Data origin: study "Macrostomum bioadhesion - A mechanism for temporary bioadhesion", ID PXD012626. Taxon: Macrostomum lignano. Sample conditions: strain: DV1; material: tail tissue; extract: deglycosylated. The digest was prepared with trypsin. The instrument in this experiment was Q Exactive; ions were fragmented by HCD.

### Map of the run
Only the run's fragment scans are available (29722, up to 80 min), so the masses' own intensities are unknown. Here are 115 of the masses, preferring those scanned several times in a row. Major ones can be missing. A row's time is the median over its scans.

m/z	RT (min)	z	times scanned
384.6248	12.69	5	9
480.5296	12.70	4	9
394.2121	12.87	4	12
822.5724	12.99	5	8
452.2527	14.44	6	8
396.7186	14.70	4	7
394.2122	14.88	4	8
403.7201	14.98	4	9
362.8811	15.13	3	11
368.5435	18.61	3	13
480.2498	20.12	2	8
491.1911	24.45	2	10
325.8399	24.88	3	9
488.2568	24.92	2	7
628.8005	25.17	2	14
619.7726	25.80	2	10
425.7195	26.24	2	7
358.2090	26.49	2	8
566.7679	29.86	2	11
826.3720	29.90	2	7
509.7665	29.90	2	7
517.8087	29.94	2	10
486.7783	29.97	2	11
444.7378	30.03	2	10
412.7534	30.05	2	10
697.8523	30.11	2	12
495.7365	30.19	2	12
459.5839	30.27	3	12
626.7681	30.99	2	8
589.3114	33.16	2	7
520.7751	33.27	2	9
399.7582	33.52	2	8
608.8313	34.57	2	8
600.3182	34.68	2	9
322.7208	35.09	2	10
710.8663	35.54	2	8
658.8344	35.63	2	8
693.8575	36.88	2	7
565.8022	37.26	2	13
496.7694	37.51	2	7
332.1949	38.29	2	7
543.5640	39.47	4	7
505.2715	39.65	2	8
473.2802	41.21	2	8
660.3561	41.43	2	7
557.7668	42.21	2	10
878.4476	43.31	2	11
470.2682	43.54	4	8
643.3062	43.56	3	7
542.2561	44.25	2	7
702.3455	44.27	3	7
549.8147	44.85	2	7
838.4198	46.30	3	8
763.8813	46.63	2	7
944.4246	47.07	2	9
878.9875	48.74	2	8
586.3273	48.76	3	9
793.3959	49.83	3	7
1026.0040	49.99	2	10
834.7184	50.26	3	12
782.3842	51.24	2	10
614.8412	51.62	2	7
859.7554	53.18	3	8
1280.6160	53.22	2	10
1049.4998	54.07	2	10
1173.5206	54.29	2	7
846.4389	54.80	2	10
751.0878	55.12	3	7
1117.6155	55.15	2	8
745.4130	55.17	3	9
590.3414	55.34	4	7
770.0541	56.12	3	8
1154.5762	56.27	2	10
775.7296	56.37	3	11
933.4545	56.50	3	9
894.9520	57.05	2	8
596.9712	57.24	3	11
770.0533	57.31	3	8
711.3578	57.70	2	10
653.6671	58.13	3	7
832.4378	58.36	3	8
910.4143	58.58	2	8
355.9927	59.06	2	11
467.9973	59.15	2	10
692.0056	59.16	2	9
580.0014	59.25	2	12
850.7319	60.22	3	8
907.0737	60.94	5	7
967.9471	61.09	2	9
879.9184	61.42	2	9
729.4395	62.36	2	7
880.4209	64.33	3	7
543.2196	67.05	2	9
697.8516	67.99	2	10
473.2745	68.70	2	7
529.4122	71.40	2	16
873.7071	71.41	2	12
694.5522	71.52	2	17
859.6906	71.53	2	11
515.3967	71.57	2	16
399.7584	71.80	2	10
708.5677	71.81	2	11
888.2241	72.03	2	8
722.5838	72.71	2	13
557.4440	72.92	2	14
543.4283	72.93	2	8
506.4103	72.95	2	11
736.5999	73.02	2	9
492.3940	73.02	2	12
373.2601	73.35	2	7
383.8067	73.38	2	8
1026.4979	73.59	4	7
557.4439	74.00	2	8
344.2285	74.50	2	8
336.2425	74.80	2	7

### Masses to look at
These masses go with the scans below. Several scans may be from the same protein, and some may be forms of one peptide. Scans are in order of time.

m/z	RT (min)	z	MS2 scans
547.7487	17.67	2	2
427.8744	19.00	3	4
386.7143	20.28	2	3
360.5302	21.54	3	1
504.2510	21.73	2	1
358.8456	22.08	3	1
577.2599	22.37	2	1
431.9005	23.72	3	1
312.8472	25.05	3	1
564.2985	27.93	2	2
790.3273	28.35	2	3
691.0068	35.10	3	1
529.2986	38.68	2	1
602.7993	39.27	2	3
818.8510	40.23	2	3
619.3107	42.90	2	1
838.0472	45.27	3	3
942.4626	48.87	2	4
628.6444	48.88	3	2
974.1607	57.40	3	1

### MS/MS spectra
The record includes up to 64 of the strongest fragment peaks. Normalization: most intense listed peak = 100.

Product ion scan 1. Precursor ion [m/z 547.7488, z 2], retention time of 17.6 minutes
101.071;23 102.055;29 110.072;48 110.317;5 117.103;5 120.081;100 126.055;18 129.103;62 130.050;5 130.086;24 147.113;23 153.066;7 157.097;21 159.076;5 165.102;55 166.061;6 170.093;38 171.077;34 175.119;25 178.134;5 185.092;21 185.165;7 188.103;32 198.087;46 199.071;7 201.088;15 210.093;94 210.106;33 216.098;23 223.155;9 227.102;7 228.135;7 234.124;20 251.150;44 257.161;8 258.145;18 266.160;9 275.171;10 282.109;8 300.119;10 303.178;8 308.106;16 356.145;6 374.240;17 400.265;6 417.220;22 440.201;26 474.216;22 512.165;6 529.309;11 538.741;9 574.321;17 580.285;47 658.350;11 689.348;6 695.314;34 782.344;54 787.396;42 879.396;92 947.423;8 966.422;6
Top candidate: QSPSDYNGAR (confidence 99%)
Protein: protein disulfide-isomerase (BOX15_Mlig030607g1, A0A267EG43)
Peak assignments: 101.071 = a1; 175.119 = y1; 188.103 = a2; 198.087 = b2-H2O; 199.071 = b2-NH3; 216.098 = b2; 282.109 = int. PSD-H2O; 300.119 = int. PSD; 303.178 = y3; 417.220 = y4; 440.201 = y8++; 538.741 = precursor-H2O++; 580.285 = y5; 695.314 = y6; 782.344 = y7; 879.396 = y8; 966.422 = y9

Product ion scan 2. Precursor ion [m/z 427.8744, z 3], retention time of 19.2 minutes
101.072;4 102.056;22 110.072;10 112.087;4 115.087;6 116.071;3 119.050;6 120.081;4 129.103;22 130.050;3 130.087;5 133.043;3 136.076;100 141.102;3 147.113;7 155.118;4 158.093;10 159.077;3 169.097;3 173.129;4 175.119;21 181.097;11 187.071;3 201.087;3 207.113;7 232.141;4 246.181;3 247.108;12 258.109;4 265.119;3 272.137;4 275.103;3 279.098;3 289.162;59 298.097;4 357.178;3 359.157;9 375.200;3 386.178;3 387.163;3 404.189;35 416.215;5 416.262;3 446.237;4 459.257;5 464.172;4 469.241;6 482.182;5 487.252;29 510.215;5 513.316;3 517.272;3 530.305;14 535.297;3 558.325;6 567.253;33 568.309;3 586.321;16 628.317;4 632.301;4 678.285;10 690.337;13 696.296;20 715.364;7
Top candidate: KTGEAVEYDGGR (confidence 99%)
Protein: protein disulfide-isomerase (BOX15_Mlig030607g1, A0A267EG43)
Peak assignments: 102.056 = imm E; 112.087 = imm R-NH3; 136.076 = imm Y; 158.093 = y1-NH3; 159.077 = int. TG; 175.119 = y1; 187.071 = int. GE; 201.087 = int. EA; 232.141 = y2; 258.109 = int. GEA; 272.137 = y3-NH3; 279.098 = int. YD; 289.162 = y3; 357.178 = int. GEAV; 359.157 = int. TGEA; 386.178 = y4-H2O; 387.163 = y4-NH3; 404.189 = y4; 416.215 = b4; 459.257 = a5; 469.241 = b5-H2O; 487.252 = b5; 558.325 = a6; 567.253 = y5; 568.309 = b6-H2O; 586.321 = b6; 678.285 = y6-H2O; 696.296 = y6; 715.364 = b7

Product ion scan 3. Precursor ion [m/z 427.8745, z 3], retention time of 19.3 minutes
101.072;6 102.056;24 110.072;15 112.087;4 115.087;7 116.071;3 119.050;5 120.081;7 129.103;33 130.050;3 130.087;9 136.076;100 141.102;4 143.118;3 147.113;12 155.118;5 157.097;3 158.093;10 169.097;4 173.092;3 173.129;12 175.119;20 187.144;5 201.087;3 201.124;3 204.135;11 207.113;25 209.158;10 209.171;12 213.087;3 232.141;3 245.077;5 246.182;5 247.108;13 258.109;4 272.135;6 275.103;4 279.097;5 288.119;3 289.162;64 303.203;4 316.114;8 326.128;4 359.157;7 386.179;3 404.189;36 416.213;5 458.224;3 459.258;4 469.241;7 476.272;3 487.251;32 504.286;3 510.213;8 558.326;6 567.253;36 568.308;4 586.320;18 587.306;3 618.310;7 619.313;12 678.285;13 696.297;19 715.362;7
The same precursor as scan 2 and at about the same time. Shared peaks include that scan's b6, b7, y1, y2, y3, y4, y5 and y6.
Top candidate: KTGEAVEYDGGR (confidence 99%)
Protein: protein disulfide-isomerase (BOX15_Mlig030607g1, A0A267EG43)
Peak assignments: 102.056 = imm E; 112.087 = imm R-NH3; 136.076 = imm Y; 158.093 = y1-NH3; 173.092 = int. EA-CO; 175.119 = y1; 201.087 = int. EA; 232.141 = y2; 258.109 = int. GEA; 272.135 = y3-NH3; 279.097 = int. YD; 288.119 = int. TGE; 289.162 = y3; 359.157 = int. TGEA; 386.179 = y4-H2O; 404.189 = y4; 416.213 = b4; 459.258 = a5; 469.241 = b5-H2O; 487.251 = b5; 558.326 = a6; 567.253 = y5; 568.308 = b6-H2O; 586.320 = b6; 678.285 = y6-H2O; 696.297 = y6; 715.362 = b7

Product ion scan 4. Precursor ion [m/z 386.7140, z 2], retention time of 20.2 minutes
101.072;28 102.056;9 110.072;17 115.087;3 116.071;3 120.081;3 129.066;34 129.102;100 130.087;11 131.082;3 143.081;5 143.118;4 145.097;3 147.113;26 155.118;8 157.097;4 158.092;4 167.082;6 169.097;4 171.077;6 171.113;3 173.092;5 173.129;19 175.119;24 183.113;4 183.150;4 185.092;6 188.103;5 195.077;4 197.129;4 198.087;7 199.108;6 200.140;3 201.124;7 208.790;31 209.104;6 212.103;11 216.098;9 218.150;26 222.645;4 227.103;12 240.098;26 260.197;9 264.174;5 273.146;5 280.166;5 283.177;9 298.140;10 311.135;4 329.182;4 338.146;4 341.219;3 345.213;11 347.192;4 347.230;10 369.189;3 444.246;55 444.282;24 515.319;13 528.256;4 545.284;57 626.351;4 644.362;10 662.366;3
Top candidate: GASIPEAK (confidence 95%)
Protein: protein disulfide-isomerase (BOX15_Mlig030607g1, A0A267EG43)
Peak assignments: 101.072 = a2; 102.056 = imm E; 129.066 = b2; 129.102 = y1-H2O; 130.087 = y1-NH3; 147.113 = y1; 188.103 = a3; 198.087 = b3-H2O; 200.140 = y2-H2O; 201.124 = y2-NH3; 216.098 = b3; 218.150 = y2; 298.140 = int. PEA; 329.182 = b4; 347.192 = y3; 444.246 = y4; 626.351 = y6-H2O; 644.362 = y6

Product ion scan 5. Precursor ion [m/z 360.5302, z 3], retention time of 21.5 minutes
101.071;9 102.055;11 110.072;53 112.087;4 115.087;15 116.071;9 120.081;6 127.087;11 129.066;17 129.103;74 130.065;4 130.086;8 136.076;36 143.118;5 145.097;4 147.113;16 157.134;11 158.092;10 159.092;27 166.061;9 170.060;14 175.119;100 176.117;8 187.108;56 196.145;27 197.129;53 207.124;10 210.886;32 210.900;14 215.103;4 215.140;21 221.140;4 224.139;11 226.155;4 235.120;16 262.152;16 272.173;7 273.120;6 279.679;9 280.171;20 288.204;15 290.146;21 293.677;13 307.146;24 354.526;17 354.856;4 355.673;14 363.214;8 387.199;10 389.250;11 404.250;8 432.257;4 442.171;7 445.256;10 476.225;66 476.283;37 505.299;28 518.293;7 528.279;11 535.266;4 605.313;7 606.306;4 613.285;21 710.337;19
Top candidate: QLKPHWDR (confidence 99%)
Protein: protein disulfide-isomerase (BOX15_Mlig030607g1, A0A267EG43)
Peak assignments: 101.071 = a1; 110.072 = imm H; 112.087 = imm R-NH3; 158.092 = y1-NH3; 159.092 = imm W; 175.119 = y1; 224.139 = b2-H2O; 273.120 = y2-NH3; 290.146 = y2; 293.677 = b5-H2O++; 307.146 = y4++; 354.526 = precursor-H2O+++; 354.856 = precursor-NH3+++; 355.673 = y5++; 363.214 = int. KPH; 476.225 = y3; 613.285 = y4; 710.337 = y5

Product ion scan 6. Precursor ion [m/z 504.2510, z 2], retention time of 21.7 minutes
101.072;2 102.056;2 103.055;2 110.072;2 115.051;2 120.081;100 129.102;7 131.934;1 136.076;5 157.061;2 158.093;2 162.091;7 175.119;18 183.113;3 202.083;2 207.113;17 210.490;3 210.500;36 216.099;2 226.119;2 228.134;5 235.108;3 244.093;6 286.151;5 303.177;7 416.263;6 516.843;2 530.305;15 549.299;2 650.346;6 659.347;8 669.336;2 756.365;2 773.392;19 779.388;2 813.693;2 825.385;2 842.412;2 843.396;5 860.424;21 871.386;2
Top candidate: FSNENIQR (confidence 99%)
Protein: Tektin (A0A1I8GGS5)
Peak assignments: 101.072 = imm Q; 102.056 = imm E; 120.081 = imm F; 158.093 = y1-NH3; 175.119 = y1; 202.083 = int. SN; 207.113 = a2; 216.099 = int. NE-CO; 228.134 = int. NI; 235.108 = b2; 244.093 = int. NE; 286.151 = y2-NH3; 303.177 = y2; 416.263 = y3; 530.305 = y4; 659.347 = y5; 756.365 = y6-NH3; 773.392 = y6; 842.412 = y7-H2O; 843.396 = y7-NH3; 860.424 = y7

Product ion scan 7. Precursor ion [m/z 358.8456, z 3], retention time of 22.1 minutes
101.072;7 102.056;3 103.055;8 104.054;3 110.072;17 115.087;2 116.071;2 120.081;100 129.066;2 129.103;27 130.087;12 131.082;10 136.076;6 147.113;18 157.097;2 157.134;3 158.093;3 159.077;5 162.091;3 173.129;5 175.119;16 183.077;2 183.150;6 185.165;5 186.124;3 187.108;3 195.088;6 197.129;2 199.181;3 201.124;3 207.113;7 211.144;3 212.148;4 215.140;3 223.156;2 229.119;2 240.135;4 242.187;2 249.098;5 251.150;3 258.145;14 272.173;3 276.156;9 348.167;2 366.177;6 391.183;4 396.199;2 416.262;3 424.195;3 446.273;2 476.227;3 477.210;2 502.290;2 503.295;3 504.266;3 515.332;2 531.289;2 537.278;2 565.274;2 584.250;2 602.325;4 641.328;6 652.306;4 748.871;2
Top candidate: FSAQHLDEK (confidence 90%)
Protein: Tektin (A0A1I8GGS5)
Peak assignments: 101.072 = imm Q; 102.056 = imm E; 110.072 = imm H; 120.081 = imm F; 129.103 = y1-H2O; 130.087 = y1-NH3; 131.082 = int. SA-CO; 147.113 = y1; 159.077 = int. SA; 201.124 = int. LD-CO; 207.113 = a2; 223.156 = int. HL-CO; 229.119 = int. LD; 251.150 = int. HL; 258.145 = y2-H2O; 276.156 = y2; 366.177 = int. HLD; 391.183 = y3; 424.195 = int. SAQH; 504.266 = y4; 641.328 = y5

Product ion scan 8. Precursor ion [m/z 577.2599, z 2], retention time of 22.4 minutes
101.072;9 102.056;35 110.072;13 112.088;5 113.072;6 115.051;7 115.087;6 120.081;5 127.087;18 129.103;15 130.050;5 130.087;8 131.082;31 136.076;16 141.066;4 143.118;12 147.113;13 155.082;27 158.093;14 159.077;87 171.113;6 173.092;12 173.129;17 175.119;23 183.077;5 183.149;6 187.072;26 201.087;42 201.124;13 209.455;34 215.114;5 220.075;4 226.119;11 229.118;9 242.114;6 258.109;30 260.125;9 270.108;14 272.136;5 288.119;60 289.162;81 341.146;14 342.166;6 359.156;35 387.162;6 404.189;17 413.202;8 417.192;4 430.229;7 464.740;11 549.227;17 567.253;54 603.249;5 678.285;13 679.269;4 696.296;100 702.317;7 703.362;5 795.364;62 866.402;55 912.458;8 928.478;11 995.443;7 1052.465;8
Against scan 2, the neutral mass is about 128.10 Da lighter. Shared peaks include scan 2's y1, y3, y4, y5 and y6. Moved by the same mass: that scan's b4 to 288.119 (b3 here), b5 to 359.156 (b4 here).
Top candidate: TGEAVEYDGGR (confidence 99%)
Protein: protein disulfide-isomerase (BOX15_Mlig030607g1, A0A267EG43)
Peak assignments: 102.056 = imm E; 112.088 = imm R-NH3; 115.051 = int. GG; 131.082 = a2; 136.076 = imm Y; 141.066 = b2-H2O; 143.118 = int. AV-CO; 158.093 = y1-NH3; 159.077 = b2; 171.113 = int. AV; 173.092 = int. EA-CO; 175.119 = y1; 183.077 = int. EA-H2O; 187.072 = int. GE; 201.087 = int. EA; 201.124 = int. VE-CO; 215.114 = y2-NH3; 229.118 = int. VE; 258.109 = int. GEA; 260.125 = a3; 270.108 = b3-H2O; 272.136 = y3-NH3; 288.119 = b3; 289.162 = y3; 341.146 = b4-H2O; 359.156 = b4; 387.162 = y4-NH3; 404.189 = y4; 567.253 = y5; 678.285 = y6-H2O; 679.269 = y6-NH3; 696.296 = y6; 795.364 = y7; 866.402 = y8; 995.443 = y9; 1052.465 = y10

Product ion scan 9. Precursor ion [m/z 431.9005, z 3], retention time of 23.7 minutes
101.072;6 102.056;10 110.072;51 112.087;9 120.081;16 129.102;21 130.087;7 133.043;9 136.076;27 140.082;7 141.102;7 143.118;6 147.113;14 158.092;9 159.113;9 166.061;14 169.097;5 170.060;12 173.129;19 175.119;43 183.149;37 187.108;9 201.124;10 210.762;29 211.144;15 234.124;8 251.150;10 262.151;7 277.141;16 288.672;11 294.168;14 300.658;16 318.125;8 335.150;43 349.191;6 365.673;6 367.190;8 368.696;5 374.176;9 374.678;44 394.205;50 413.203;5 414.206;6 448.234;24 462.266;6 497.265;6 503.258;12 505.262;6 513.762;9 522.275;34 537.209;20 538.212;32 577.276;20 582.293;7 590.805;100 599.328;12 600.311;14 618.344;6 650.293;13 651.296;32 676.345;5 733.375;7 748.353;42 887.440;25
Top candidate: IHRPNVELC[Carbamidomethyl]R (confidence 99%)
Protein: Tektin (A0A1I8GGS5)
Peak assignments: 102.056 = imm E; 110.072 = imm H; 112.087 = imm R-NH3; 133.043 = imm C(cam); 158.092 = y1-NH3; 175.119 = y1; 251.150 = b2; 318.125 = y2-NH3; 335.150 = y2; 394.205 = y9+++; 448.234 = y3; 505.262 = int. HRPN; 513.762 = y8-NH3++; 522.275 = y8++; 577.276 = y4; 582.293 = y9-NH3++; 590.805 = y9++; 618.344 = b5; 676.345 = y5; 887.440 = y7

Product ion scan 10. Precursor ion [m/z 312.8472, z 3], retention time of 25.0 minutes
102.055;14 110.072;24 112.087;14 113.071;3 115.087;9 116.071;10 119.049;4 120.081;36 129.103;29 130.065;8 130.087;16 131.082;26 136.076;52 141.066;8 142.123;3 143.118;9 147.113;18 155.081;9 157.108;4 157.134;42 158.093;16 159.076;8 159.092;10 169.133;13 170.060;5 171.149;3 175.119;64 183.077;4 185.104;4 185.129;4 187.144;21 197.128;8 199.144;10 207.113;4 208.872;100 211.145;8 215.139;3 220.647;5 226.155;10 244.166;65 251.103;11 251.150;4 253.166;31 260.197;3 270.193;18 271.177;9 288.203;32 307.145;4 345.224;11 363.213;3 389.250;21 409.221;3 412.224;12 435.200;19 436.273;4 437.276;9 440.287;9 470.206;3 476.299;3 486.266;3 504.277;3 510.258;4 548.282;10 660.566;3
Top candidate: IRYDTLR (confidence 99%)
Protein: Tektin (A0A1I8GGS5)
Peak assignments: 112.087 = imm R-NH3; 136.076 = imm Y; 157.108 = y1-H2O; 158.093 = y1-NH3; 175.119 = y1; 253.166 = b2-NH3; 270.193 = b2; 271.177 = y2-NH3; 288.203 = y2; 389.250 = y3; 412.224 = y6++; 435.200 = int. RYD; 486.266 = y4-H2O; 504.277 = y4; 548.282 = b4

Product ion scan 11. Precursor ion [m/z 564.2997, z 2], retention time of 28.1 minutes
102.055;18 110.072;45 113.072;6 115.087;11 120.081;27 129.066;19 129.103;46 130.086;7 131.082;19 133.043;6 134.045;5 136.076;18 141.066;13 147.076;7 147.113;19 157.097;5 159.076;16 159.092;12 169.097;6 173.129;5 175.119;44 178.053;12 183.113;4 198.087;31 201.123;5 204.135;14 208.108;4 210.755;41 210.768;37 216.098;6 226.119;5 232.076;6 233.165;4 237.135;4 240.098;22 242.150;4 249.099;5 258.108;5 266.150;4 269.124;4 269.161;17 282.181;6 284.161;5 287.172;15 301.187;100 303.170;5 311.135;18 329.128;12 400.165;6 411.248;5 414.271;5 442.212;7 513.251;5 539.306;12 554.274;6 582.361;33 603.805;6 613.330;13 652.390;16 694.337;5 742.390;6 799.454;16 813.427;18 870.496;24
Top candidate: GTGVAC[Carbamidomethyl]PALPGK (confidence 99%)
Protein: peptide-methionine (S)-S-oxide reductase (A0A1I8FN71)
Peak assignments: 129.103 = y1-H2O; 130.086 = y1-NH3; 131.082 = a2; 133.043 = imm C(cam); 141.066 = b2-H2O; 147.113 = y1; 159.076 = b2; 198.087 = b3-H2O; 204.135 = y2; 216.098 = b3; 282.181 = int. PAL; 284.161 = y3-NH3; 301.187 = y3; 329.128 = int. AC[Carbamidomethyl]P; 400.165 = int. AC[Carbamidomethyl]PA; 414.271 = y4; 442.212 = int. C[Carbamidomethyl]PAL; 582.361 = y6; 742.390 = y7; 813.427 = y8

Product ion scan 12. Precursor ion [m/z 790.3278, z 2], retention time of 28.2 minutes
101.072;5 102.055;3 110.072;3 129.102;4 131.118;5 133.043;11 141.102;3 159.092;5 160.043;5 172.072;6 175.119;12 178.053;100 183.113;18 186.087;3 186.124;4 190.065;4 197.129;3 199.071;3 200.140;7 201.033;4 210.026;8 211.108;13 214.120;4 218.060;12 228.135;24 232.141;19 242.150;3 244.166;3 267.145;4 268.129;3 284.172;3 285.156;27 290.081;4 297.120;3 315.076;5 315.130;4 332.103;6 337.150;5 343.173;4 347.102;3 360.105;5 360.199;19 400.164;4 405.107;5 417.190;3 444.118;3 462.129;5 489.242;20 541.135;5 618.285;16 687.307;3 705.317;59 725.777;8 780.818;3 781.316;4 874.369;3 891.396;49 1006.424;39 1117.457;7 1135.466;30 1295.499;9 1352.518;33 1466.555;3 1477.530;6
Top candidate: LNGC[Carbamidomethyl]EDWSEEQGR (confidence 99%)
Protein: Uncharacterized protein (BOX15_Mlig010735g2, A0A267H4Y3)
Peak assignments: 101.072 = imm Q; 102.055 = imm E; 133.043 = imm C(cam); 159.092 = imm W; 172.072 = int. NG; 175.119 = y1; 186.087 = int. QG; 190.065 = int. GC[Carbamidomethyl]-CO; 200.140 = a2; 211.108 = b2-NH3; 218.060 = int. GC[Carbamidomethyl]; 228.135 = b2; 232.141 = y2; 267.145 = b3-H2O; 268.129 = b3-NH3; 285.156 = b3; 290.081 = int. C[Carbamidomethyl]E; 297.120 = int. EQG-H2O; 315.130 = int. EQG; 332.103 = int. NGC[Carbamidomethyl]; 343.173 = y3-NH3; 347.102 = int. GC[Carbamidomethyl]E; 360.199 = y3; 405.107 = int. C[Carbamidomethyl]ED; 462.129 = int. GC[Carbamidomethyl]ED; 489.242 = y4; 618.285 = y5; 687.307 = y6-H2O; 705.317 = y6; 781.316 = precursor-H2O++; 874.369 = y7-NH3; 891.396 = y7; 1006.424 = y8; 1117.457 = y9-H2O; 1135.466 = y9; 1295.499 = y10; 1352.518 = y11; 1466.555 = y12

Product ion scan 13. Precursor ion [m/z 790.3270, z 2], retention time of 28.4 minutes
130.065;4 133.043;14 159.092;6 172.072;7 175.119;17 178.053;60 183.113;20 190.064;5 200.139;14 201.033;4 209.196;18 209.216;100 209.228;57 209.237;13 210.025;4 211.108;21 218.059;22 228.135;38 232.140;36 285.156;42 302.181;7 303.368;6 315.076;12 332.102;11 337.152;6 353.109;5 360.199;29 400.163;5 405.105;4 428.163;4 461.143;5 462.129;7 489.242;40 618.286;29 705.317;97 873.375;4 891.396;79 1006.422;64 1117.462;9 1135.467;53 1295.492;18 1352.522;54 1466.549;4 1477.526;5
The same precursor as scan 12 and at about the same time. Shared peaks include that scan's y5, y6, y7, y8, y9, y10, y11 and y12.
Top candidate: LNGC[Carbamidomethyl]EDWSEEQGR (confidence 99%)
Protein: Uncharacterized protein (BOX15_Mlig010735g2, A0A267H4Y3)
Peak assignments: 133.043 = imm C(cam); 159.092 = imm W; 172.072 = int. NG; 175.119 = y1; 190.064 = int. GC[Carbamidomethyl]-CO; 200.139 = a2; 211.108 = b2-NH3; 218.059 = int. GC[Carbamidomethyl]; 228.135 = b2; 232.140 = y2; 285.156 = b3; 332.102 = int. NGC[Carbamidomethyl]; 360.199 = y3; 405.105 = int. C[Carbamidomethyl]ED; 428.163 = b4-NH3; 461.143 = int. NGC[Carbamidomethyl]E; 462.129 = int. GC[Carbamidomethyl]ED; 489.242 = y4; 618.286 = y5; 705.317 = y6; 891.396 = y7; 1006.422 = y8; 1117.462 = y9-H2O; 1135.467 = y9; 1295.492 = y10; 1352.522 = y11; 1466.549 = y12

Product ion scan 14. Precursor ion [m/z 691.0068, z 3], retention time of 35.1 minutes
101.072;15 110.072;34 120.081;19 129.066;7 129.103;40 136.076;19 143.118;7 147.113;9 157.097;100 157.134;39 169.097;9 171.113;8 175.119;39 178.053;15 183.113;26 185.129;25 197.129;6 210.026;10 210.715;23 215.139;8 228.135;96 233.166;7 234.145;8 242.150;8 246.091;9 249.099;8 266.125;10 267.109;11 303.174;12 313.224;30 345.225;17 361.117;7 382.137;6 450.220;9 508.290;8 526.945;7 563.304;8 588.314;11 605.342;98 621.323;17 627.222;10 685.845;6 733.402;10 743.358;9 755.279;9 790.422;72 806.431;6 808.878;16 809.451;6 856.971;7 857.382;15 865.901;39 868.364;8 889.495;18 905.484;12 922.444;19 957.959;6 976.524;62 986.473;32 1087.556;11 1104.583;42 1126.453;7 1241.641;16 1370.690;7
Top candidate: VGAINMDEHQSVGQPYGIR (confidence 99%)
Protein: protein disulfide-isomerase (BOX15_Mlig030607g1, A0A267EG43)
Peak assignments: 101.072 = imm Q; 110.072 = imm H; 129.066 = int. GA; 129.103 = a2; 136.076 = imm Y; 143.118 = int. GI-CO; 157.097 = b2; 157.134 = int. AI-CO; 171.113 = int. GI; 175.119 = y1; 185.129 = int. AI; 228.135 = b3; 242.150 = int. GAI; 246.091 = int. NM; 249.099 = int. EH-H2O; 266.125 = int. HQ; 267.109 = int. EH; 303.174 = y5++; 345.225 = y3; 361.117 = int. NMD; 382.137 = int. DEH; 508.290 = y4; 588.314 = y5-NH3; 605.342 = y5; 621.323 = y11++; 685.845 = y12++; 733.402 = y6; 743.358 = y13++; 790.422 = y7; 808.878 = y14++; 857.382 = y15-NH3++; 865.901 = y15++; 889.495 = y8; 922.444 = y16++; 957.959 = y17++; 976.524 = y9; 986.473 = y18++; 1087.556 = y10-NH3; 1104.583 = y10; 1241.641 = y11; 1370.690 = y12

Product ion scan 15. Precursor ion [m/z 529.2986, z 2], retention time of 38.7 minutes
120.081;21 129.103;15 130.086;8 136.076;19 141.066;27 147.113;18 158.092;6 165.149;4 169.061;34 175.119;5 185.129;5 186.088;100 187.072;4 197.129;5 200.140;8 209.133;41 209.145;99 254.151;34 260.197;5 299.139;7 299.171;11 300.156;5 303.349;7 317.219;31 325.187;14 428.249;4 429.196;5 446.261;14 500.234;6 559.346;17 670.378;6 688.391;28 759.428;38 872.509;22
Top candidate: ANLAELEGIK (confidence 99%)
Protein: Tektin (A0A1I8GGS5)
Peak assignments: 129.103 = y1-H2O; 130.086 = y1-NH3; 147.113 = y1; 158.092 = a2; 169.061 = b2-NH3; 185.129 = int. LA; 186.088 = b2; 187.072 = int. EG; 260.197 = y2; 299.171 = b3; 300.156 = int. LEG; 317.219 = y3; 428.249 = y4-H2O; 429.196 = int. ELEG; 446.261 = y4; 559.346 = y5; 670.378 = y6-H2O; 688.391 = y6; 759.428 = y7; 872.509 = y8

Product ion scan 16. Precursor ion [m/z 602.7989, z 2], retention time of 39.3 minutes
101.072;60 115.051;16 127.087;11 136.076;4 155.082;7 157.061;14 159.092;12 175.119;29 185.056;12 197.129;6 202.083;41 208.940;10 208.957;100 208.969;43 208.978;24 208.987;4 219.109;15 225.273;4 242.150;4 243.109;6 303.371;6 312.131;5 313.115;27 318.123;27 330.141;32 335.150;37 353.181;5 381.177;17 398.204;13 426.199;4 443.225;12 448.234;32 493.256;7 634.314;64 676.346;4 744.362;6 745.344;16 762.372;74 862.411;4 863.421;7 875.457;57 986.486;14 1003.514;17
Top candidate: SNQLQWIC[Carbamidomethyl]R (confidence 99%)
Protein: Uncharacterized protein (BOX15_Mlig010735g2, A0A267H4Y3)
Peak assignments: 101.072 = imm Q; 159.092 = imm W; 175.119 = y1; 185.056 = b2-NH3; 202.083 = b2; 242.150 = int. QL; 243.109 = int. NQ; 312.131 = b3-H2O; 313.115 = b3-NH3; 318.123 = y2-NH3; 330.141 = b3; 335.150 = y2; 426.199 = b4-NH3; 443.225 = b4; 448.234 = y3; 634.314 = y4; 745.344 = y5-NH3; 762.372 = y5; 875.457 = y6; 986.486 = y7-NH3; 1003.514 = y7

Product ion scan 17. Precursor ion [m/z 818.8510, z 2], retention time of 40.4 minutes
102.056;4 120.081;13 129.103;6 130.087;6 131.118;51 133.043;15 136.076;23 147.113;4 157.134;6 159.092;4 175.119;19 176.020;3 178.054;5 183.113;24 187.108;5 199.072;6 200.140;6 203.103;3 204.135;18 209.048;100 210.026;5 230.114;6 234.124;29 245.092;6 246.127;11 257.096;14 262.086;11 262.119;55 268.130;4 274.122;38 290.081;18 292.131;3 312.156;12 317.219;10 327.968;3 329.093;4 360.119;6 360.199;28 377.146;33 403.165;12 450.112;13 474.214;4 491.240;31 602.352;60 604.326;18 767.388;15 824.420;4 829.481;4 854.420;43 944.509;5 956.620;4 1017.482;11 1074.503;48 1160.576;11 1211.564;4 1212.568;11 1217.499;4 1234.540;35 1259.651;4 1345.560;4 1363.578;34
Top candidate: LC[Carbamidomethyl]EC[Carbamidomethyl]GYSYIMGQR (confidence 99%)
Protein: Uncharacterized protein (BOX15_Mlig010735g2, A0A267H4Y3)
Peak assignments: 102.056 = imm E; 133.043 = imm C(cam); 136.076 = imm Y; 175.119 = y1; 246.127 = a2; 274.122 = b2; 360.199 = y3; 403.165 = b3; 450.112 = int. C[Carbamidomethyl]EC[Carbamidomethyl]; 474.214 = y4-NH3; 491.240 = y4; 604.326 = y5; 767.388 = y6; 854.420 = y7; 1017.482 = y8; 1074.503 = y9; 1217.499 = y10-NH3; 1234.540 = y10; 1345.560 = y11-H2O; 1363.578 = y11

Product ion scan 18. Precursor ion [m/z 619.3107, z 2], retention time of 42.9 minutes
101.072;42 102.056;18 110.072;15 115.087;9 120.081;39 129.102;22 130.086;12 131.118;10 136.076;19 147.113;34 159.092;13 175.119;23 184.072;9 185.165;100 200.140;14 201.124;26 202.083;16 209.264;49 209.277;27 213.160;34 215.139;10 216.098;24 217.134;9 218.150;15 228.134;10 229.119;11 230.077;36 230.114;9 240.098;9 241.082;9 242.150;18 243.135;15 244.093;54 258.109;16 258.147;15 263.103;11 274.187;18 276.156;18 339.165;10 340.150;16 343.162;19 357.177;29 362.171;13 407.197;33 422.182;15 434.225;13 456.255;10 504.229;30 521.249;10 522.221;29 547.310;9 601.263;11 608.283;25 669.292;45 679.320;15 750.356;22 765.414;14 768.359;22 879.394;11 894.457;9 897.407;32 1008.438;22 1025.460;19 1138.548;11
Top candidate: VLQEVFDMEK (confidence 99%)
Protein: Tektin (A0A1I8GGS5)
Peak assignments: 101.072 = imm Q; 102.056 = imm E; 120.081 = imm F; 129.102 = y1-H2O; 130.086 = y1-NH3; 147.113 = y1; 185.165 = a2; 213.160 = b2; 258.147 = y2-H2O; 276.156 = y2; 339.165 = int. QEV-H2O; 357.177 = int. QEV; 362.171 = int. VFD; 407.197 = y3; 504.229 = y8-H2O++; 522.221 = y4; 669.292 = y5; 750.356 = y6-H2O; 768.359 = y6; 879.394 = y7-H2O; 897.407 = y7; 1008.438 = y8-NH3; 1025.460 = y8; 1138.548 = y9

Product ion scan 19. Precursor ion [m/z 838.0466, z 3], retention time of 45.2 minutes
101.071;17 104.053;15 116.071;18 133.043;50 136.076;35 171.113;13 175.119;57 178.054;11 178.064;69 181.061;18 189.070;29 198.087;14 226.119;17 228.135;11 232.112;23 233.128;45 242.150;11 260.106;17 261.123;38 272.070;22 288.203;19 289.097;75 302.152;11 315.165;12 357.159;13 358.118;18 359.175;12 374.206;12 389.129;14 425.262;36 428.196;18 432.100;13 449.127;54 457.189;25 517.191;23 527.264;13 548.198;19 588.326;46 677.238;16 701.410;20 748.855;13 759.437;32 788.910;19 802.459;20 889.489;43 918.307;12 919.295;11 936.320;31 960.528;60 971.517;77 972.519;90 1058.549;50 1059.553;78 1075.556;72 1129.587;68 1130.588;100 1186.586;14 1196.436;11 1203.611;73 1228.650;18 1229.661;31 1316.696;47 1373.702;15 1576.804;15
Top candidate: C[Carbamidomethyl]QC[Carbamidomethyl]VEGSDPYLQDASTLYHIR (confidence 99%)
Protein: Uncharacterized protein (BOX15_Mlig010735g2, A0A267H4Y3)
Peak assignments: 101.071 = imm Q; 133.043 = a1; 136.076 = imm Y; 175.119 = y1; 232.112 = int. C[Carbamidomethyl]V-CO; 233.128 = int. PY-CO; 242.150 = int. LQ; 260.106 = int. C[Carbamidomethyl]V; 261.123 = int. PY; 272.070 = b2-NH3; 288.203 = y2; 289.097 = b2; 374.206 = int. PYL; 389.129 = int. EGSD; 425.262 = y3; 432.100 = b3-NH3; 449.127 = b3; 548.198 = b4; 588.326 = y4; 677.238 = b5; 701.410 = y5; 788.910 = y13++; 802.459 = y6; 889.489 = y7; 918.307 = b8-H2O; 919.295 = b8-NH3; 936.320 = b8; 960.528 = y8; 1075.556 = y9; 1186.586 = y10-NH3; 1196.436 = b10; 1203.611 = y10; 1316.696 = y11; 1576.804 = y13
Likely also present: MGLGSVASPDTGALLER, 2+, precursor 837.43. Ions: 189.070 = b2; 302.152 = b3; 359.175 = b4; 759.437 = y7; 971.517 = y9; 1058.549 = y10; 1129.587 = y11; 1228.650 = y12

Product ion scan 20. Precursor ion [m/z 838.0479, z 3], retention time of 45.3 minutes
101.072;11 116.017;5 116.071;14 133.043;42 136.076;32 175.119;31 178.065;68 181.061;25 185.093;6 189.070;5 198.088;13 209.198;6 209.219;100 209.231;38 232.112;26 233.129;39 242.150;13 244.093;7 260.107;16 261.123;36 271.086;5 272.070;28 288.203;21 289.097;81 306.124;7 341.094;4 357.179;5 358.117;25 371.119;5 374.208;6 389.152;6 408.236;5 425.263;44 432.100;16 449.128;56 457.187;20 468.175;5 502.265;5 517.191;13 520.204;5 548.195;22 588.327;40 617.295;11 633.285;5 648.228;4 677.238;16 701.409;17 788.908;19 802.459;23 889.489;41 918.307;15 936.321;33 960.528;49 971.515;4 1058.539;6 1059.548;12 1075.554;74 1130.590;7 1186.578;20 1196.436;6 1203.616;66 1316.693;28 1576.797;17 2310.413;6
Same precursor as scan 19 and at about the same time. Recurring here: that scan's y5, y6, y7, y8, y9, y10, y11 and y13++.
Top candidate: C[Carbamidomethyl]QC[Carbamidomethyl]VEGSDPYLQDASTLYHIR (confidence 99%)
Protein: Uncharacterized protein (BOX15_Mlig010735g2, A0A267H4Y3)
Peak assignments: 101.072 = imm Q; 133.043 = a1; 136.076 = imm Y; 175.119 = y1; 232.112 = int. C[Carbamidomethyl]V-CO; 233.129 = int. PY-CO; 242.150 = int. LQ; 244.093 = int. QD; 260.107 = int. C[Carbamidomethyl]V; 261.123 = int. PY; 271.086 = b2-H2O; 272.070 = b2-NH3; 288.203 = y2; 289.097 = b2; 357.179 = int. LQD; 374.208 = int. PYL; 389.152 = int. C[Carbamidomethyl]VE; 408.236 = y3-NH3; 425.263 = y3; 432.100 = b3-NH3; 449.128 = b3; 502.265 = int. PYLQ; 520.204 = a4; 548.195 = b4; 588.327 = y4; 617.295 = int. PYLQD; 677.238 = b5; 701.409 = y5; 788.908 = y13++; 802.459 = y6; 889.489 = y7; 918.307 = b8-H2O; 936.321 = b8; 960.528 = y8; 1075.554 = y9; 1186.578 = y10-NH3; 1196.436 = b10; 1203.616 = y10; 1316.693 = y11

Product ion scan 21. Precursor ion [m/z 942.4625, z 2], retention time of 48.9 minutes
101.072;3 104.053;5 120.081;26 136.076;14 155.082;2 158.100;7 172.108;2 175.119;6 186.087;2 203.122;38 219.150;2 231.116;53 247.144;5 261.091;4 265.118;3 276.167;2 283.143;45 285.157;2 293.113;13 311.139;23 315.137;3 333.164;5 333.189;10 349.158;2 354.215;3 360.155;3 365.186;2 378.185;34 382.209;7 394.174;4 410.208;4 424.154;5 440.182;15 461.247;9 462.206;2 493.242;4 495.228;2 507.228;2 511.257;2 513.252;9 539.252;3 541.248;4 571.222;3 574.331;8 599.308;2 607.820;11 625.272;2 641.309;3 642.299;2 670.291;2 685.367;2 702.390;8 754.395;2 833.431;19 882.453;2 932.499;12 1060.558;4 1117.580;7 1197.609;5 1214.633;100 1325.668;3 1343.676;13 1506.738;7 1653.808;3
Top candidate: MVFYEPGQVMQLQGTR (confidence 99%)
Protein: Uncharacterized protein (BOX15_Mlig010735g2, A0A267H4Y3)
Peak assignments: 101.072 = imm Q; 104.053 = imm M; 120.081 = imm F; 136.076 = imm Y; 155.082 = int. PG; 175.119 = y1; 186.087 = int. GQ; 203.122 = a2; 219.150 = int. VF-CO; 231.116 = b2; 247.144 = int. VF; 265.118 = int. YE-CO; 276.167 = y2; 283.143 = int. FY-CO; 285.157 = int. GQV; 293.113 = int. YE; 311.139 = int. FY; 333.189 = y3; 378.185 = b3; 382.209 = int. PGQV; 410.208 = int. VFY; 440.182 = int. FYE; 461.247 = y4; 513.252 = a4; 539.252 = int. VFYE; 541.248 = b4; 574.331 = y5; 599.308 = y11-NH3++; 607.820 = y11++; 641.309 = int. PGQVMQ; 642.299 = a5; 670.291 = b5; 685.367 = y6-NH3; 702.390 = y6; 833.431 = y7; 932.499 = y8; 1060.558 = y9; 1117.580 = y10; 1197.609 = y11-NH3; 1214.633 = y11; 1325.668 = y12-H2O; 1343.676 = y12; 1506.738 = y13; 1653.808 = y14

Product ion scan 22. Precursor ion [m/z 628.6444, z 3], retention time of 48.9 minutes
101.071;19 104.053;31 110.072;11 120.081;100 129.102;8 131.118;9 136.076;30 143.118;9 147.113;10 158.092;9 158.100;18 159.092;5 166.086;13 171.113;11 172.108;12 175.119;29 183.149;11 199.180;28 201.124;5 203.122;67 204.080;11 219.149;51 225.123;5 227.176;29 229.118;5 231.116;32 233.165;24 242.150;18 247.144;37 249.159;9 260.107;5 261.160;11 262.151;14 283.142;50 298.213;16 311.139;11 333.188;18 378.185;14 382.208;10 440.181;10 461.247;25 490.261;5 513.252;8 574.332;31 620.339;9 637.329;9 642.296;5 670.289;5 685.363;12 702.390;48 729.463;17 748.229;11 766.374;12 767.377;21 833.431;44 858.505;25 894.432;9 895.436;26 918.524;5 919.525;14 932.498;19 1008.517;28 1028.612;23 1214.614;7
Same neutral mass as scan 21, at another charge and at about the same time. Recurring here: that scan's b5, y1, y3, y4, y5, y6, y7 and y8.
Top candidate: MVFYEPGQVMQLQGTR (confidence 99%)
Protein: Uncharacterized protein (BOX15_Mlig010735g2, A0A267H4Y3)
Peak assignments: 101.071 = imm Q; 104.053 = imm M; 120.081 = imm F; 136.076 = imm Y; 158.092 = y1-NH3; 175.119 = y1; 203.122 = a2; 219.149 = int. VF-CO; 231.116 = b2; 242.150 = int. QL; 247.144 = int. VF; 260.107 = int. MQ; 283.142 = int. PGQ; 311.139 = int. FY; 333.188 = y3; 378.185 = b3; 382.208 = int. PGQV; 440.181 = int. FYE; 461.247 = y4; 513.252 = int. PGQVM; 574.332 = y5; 642.296 = a5; 670.289 = b5; 685.363 = y6-NH3; 702.390 = y6; 833.431 = y7; 932.498 = y8

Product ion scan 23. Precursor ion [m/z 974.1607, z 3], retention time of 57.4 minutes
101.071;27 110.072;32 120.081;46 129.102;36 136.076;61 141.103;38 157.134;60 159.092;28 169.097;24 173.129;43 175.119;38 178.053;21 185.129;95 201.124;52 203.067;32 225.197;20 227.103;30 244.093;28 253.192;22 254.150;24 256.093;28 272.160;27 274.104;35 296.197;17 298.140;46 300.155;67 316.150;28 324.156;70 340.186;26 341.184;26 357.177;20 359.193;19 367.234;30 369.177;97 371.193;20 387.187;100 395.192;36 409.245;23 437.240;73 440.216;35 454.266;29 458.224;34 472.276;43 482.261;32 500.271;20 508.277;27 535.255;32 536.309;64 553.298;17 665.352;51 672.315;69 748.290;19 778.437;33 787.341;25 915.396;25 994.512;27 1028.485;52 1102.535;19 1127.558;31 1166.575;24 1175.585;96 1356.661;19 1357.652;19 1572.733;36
Top candidate: LADSIAPPEIVEITDQTVLQDHC[Carbamidomethyl]LDK (confidence 70%); LADSIAPPEIVELTDQTVLQDHC[Carbamidomethyl]LDK (confidence 30%)
Protein: protein disulfide-isomerase (BOX15_Mlig030607g1, A0A267EG43)
Peak assignments under the best match: 101.071 = imm Q; 110.072 = imm H; 129.102 = y1-H2O; 157.134 = a2; 185.129 = b2; 256.093 = int. ADS-H2O; 272.160 = a3; 274.104 = int. ADS; 298.140 = int. DSI-H2O; 300.155 = b3; 316.150 = int. DSI; 324.156 = int. PPE; 340.186 = int. PEI; 357.177 = int. LQD; 359.193 = a4; 369.177 = b4-H2O; 387.187 = b4; 395.192 = int. APPE; 437.240 = int. PPEI; 458.224 = int. ITDQ; 472.276 = a5; 482.261 = b5-H2O; 500.271 = b5; 535.255 = y4; 536.309 = int. PPEIV; 553.298 = b6-H2O; 665.352 = int. PPEIVE; 672.315 = y5; 787.341 = y6; 915.396 = y7; 1028.485 = y8; 1127.558 = y9; 1166.575 = y20-H2O++; 1175.585 = y20++; 1356.661 = y11; 1572.733 = y13

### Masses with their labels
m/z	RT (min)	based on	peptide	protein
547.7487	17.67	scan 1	QSPSDYNGAR	protein disulfide-isomerase (A0A267EG43)
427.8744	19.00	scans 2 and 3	KTGEAVEYDGGR	protein disulfide-isomerase (A0A267EG43)
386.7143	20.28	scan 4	GASIPEAK	protein disulfide-isomerase (A0A267EG43)
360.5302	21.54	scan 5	QLKPHWDR	protein disulfide-isomerase (A0A267EG43)
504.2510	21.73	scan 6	FSNENIQR	Tektin (A0A1I8GGS5)
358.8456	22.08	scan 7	FSAQHLDEK	Tektin (A0A1I8GGS5)
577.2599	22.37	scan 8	TGEAVEYDGGR	protein disulfide-isomerase (A0A267EG43)
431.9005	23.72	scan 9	IHRPNVELC[Carbamidomethyl]R	Tektin (A0A1I8GGS5)
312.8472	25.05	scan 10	IRYDTLR	Tektin (A0A1I8GGS5)
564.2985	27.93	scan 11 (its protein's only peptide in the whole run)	GTGVAC[Carbamidomethyl]PALPGK	peptide-methionine (S)-S-oxide reductase (A0A1I8FN71) (rests on one peptide)
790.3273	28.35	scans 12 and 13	LNGC[Carbamidomethyl]EDWSEEQGR	Uncharacterized protein (A0A267H4Y3)
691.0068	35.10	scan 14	VGAINMDEHQSVGQPYGIR	protein disulfide-isomerase (A0A267EG43)
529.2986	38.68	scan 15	ANLAELEGIK	Tektin (A0A1I8GGS5)
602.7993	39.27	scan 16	SNQLQWIC[Carbamidomethyl]R	Uncharacterized protein (A0A267H4Y3)
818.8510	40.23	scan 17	LC[Carbamidomethyl]EC[Carbamidomethyl]GYSYIMGQR	Uncharacterized protein (A0A267H4Y3)
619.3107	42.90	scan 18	VLQEVFDMEK	Tektin (A0A1I8GGS5)
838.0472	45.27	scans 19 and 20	C[Carbamidomethyl]QC[Carbamidomethyl]VEGSDPYLQDASTLYHIR	Uncharacterized protein (A0A267H4Y3)
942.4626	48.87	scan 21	MVFYEPGQVMQLQGTR	Uncharacterized protein (A0A267H4Y3)
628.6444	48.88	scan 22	MVFYEPGQVMQLQGTR	Uncharacterized protein (A0A267H4Y3)
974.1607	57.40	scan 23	LADSIAPPEIVEITDQTVLQDHC[Carbamidomethyl]LDK (I or L uncertain)	protein disulfide-isomerase (A0A267EG43)

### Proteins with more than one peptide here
- Scans 1, 2, 3, 4, 5, 8, 14 and 23: 7 peptides of protein disulfide-isomerase (BOX15_Mlig030607g1, A0A267EG43). These scans cover residues 117-135, 148-157, 232-239, 281-292, 305-330 and 437-444 of its 475 residues.
- Scans 6, 7, 9, 10, 15 and 18: 6 peptides of Tektin (A0A1I8GGS5). These scans cover residues 242-251, 290-296, 421-429, 462-469, 527-536 and 563-572 of its 647 residues.
- Scans 12, 13, 16, 17, 19, 20, 21 and 22: 5 peptides of Uncharacterized protein (BOX15_Mlig010735g2, A0A267H4Y3). These scans cover residues 84-155 of its 160 residues.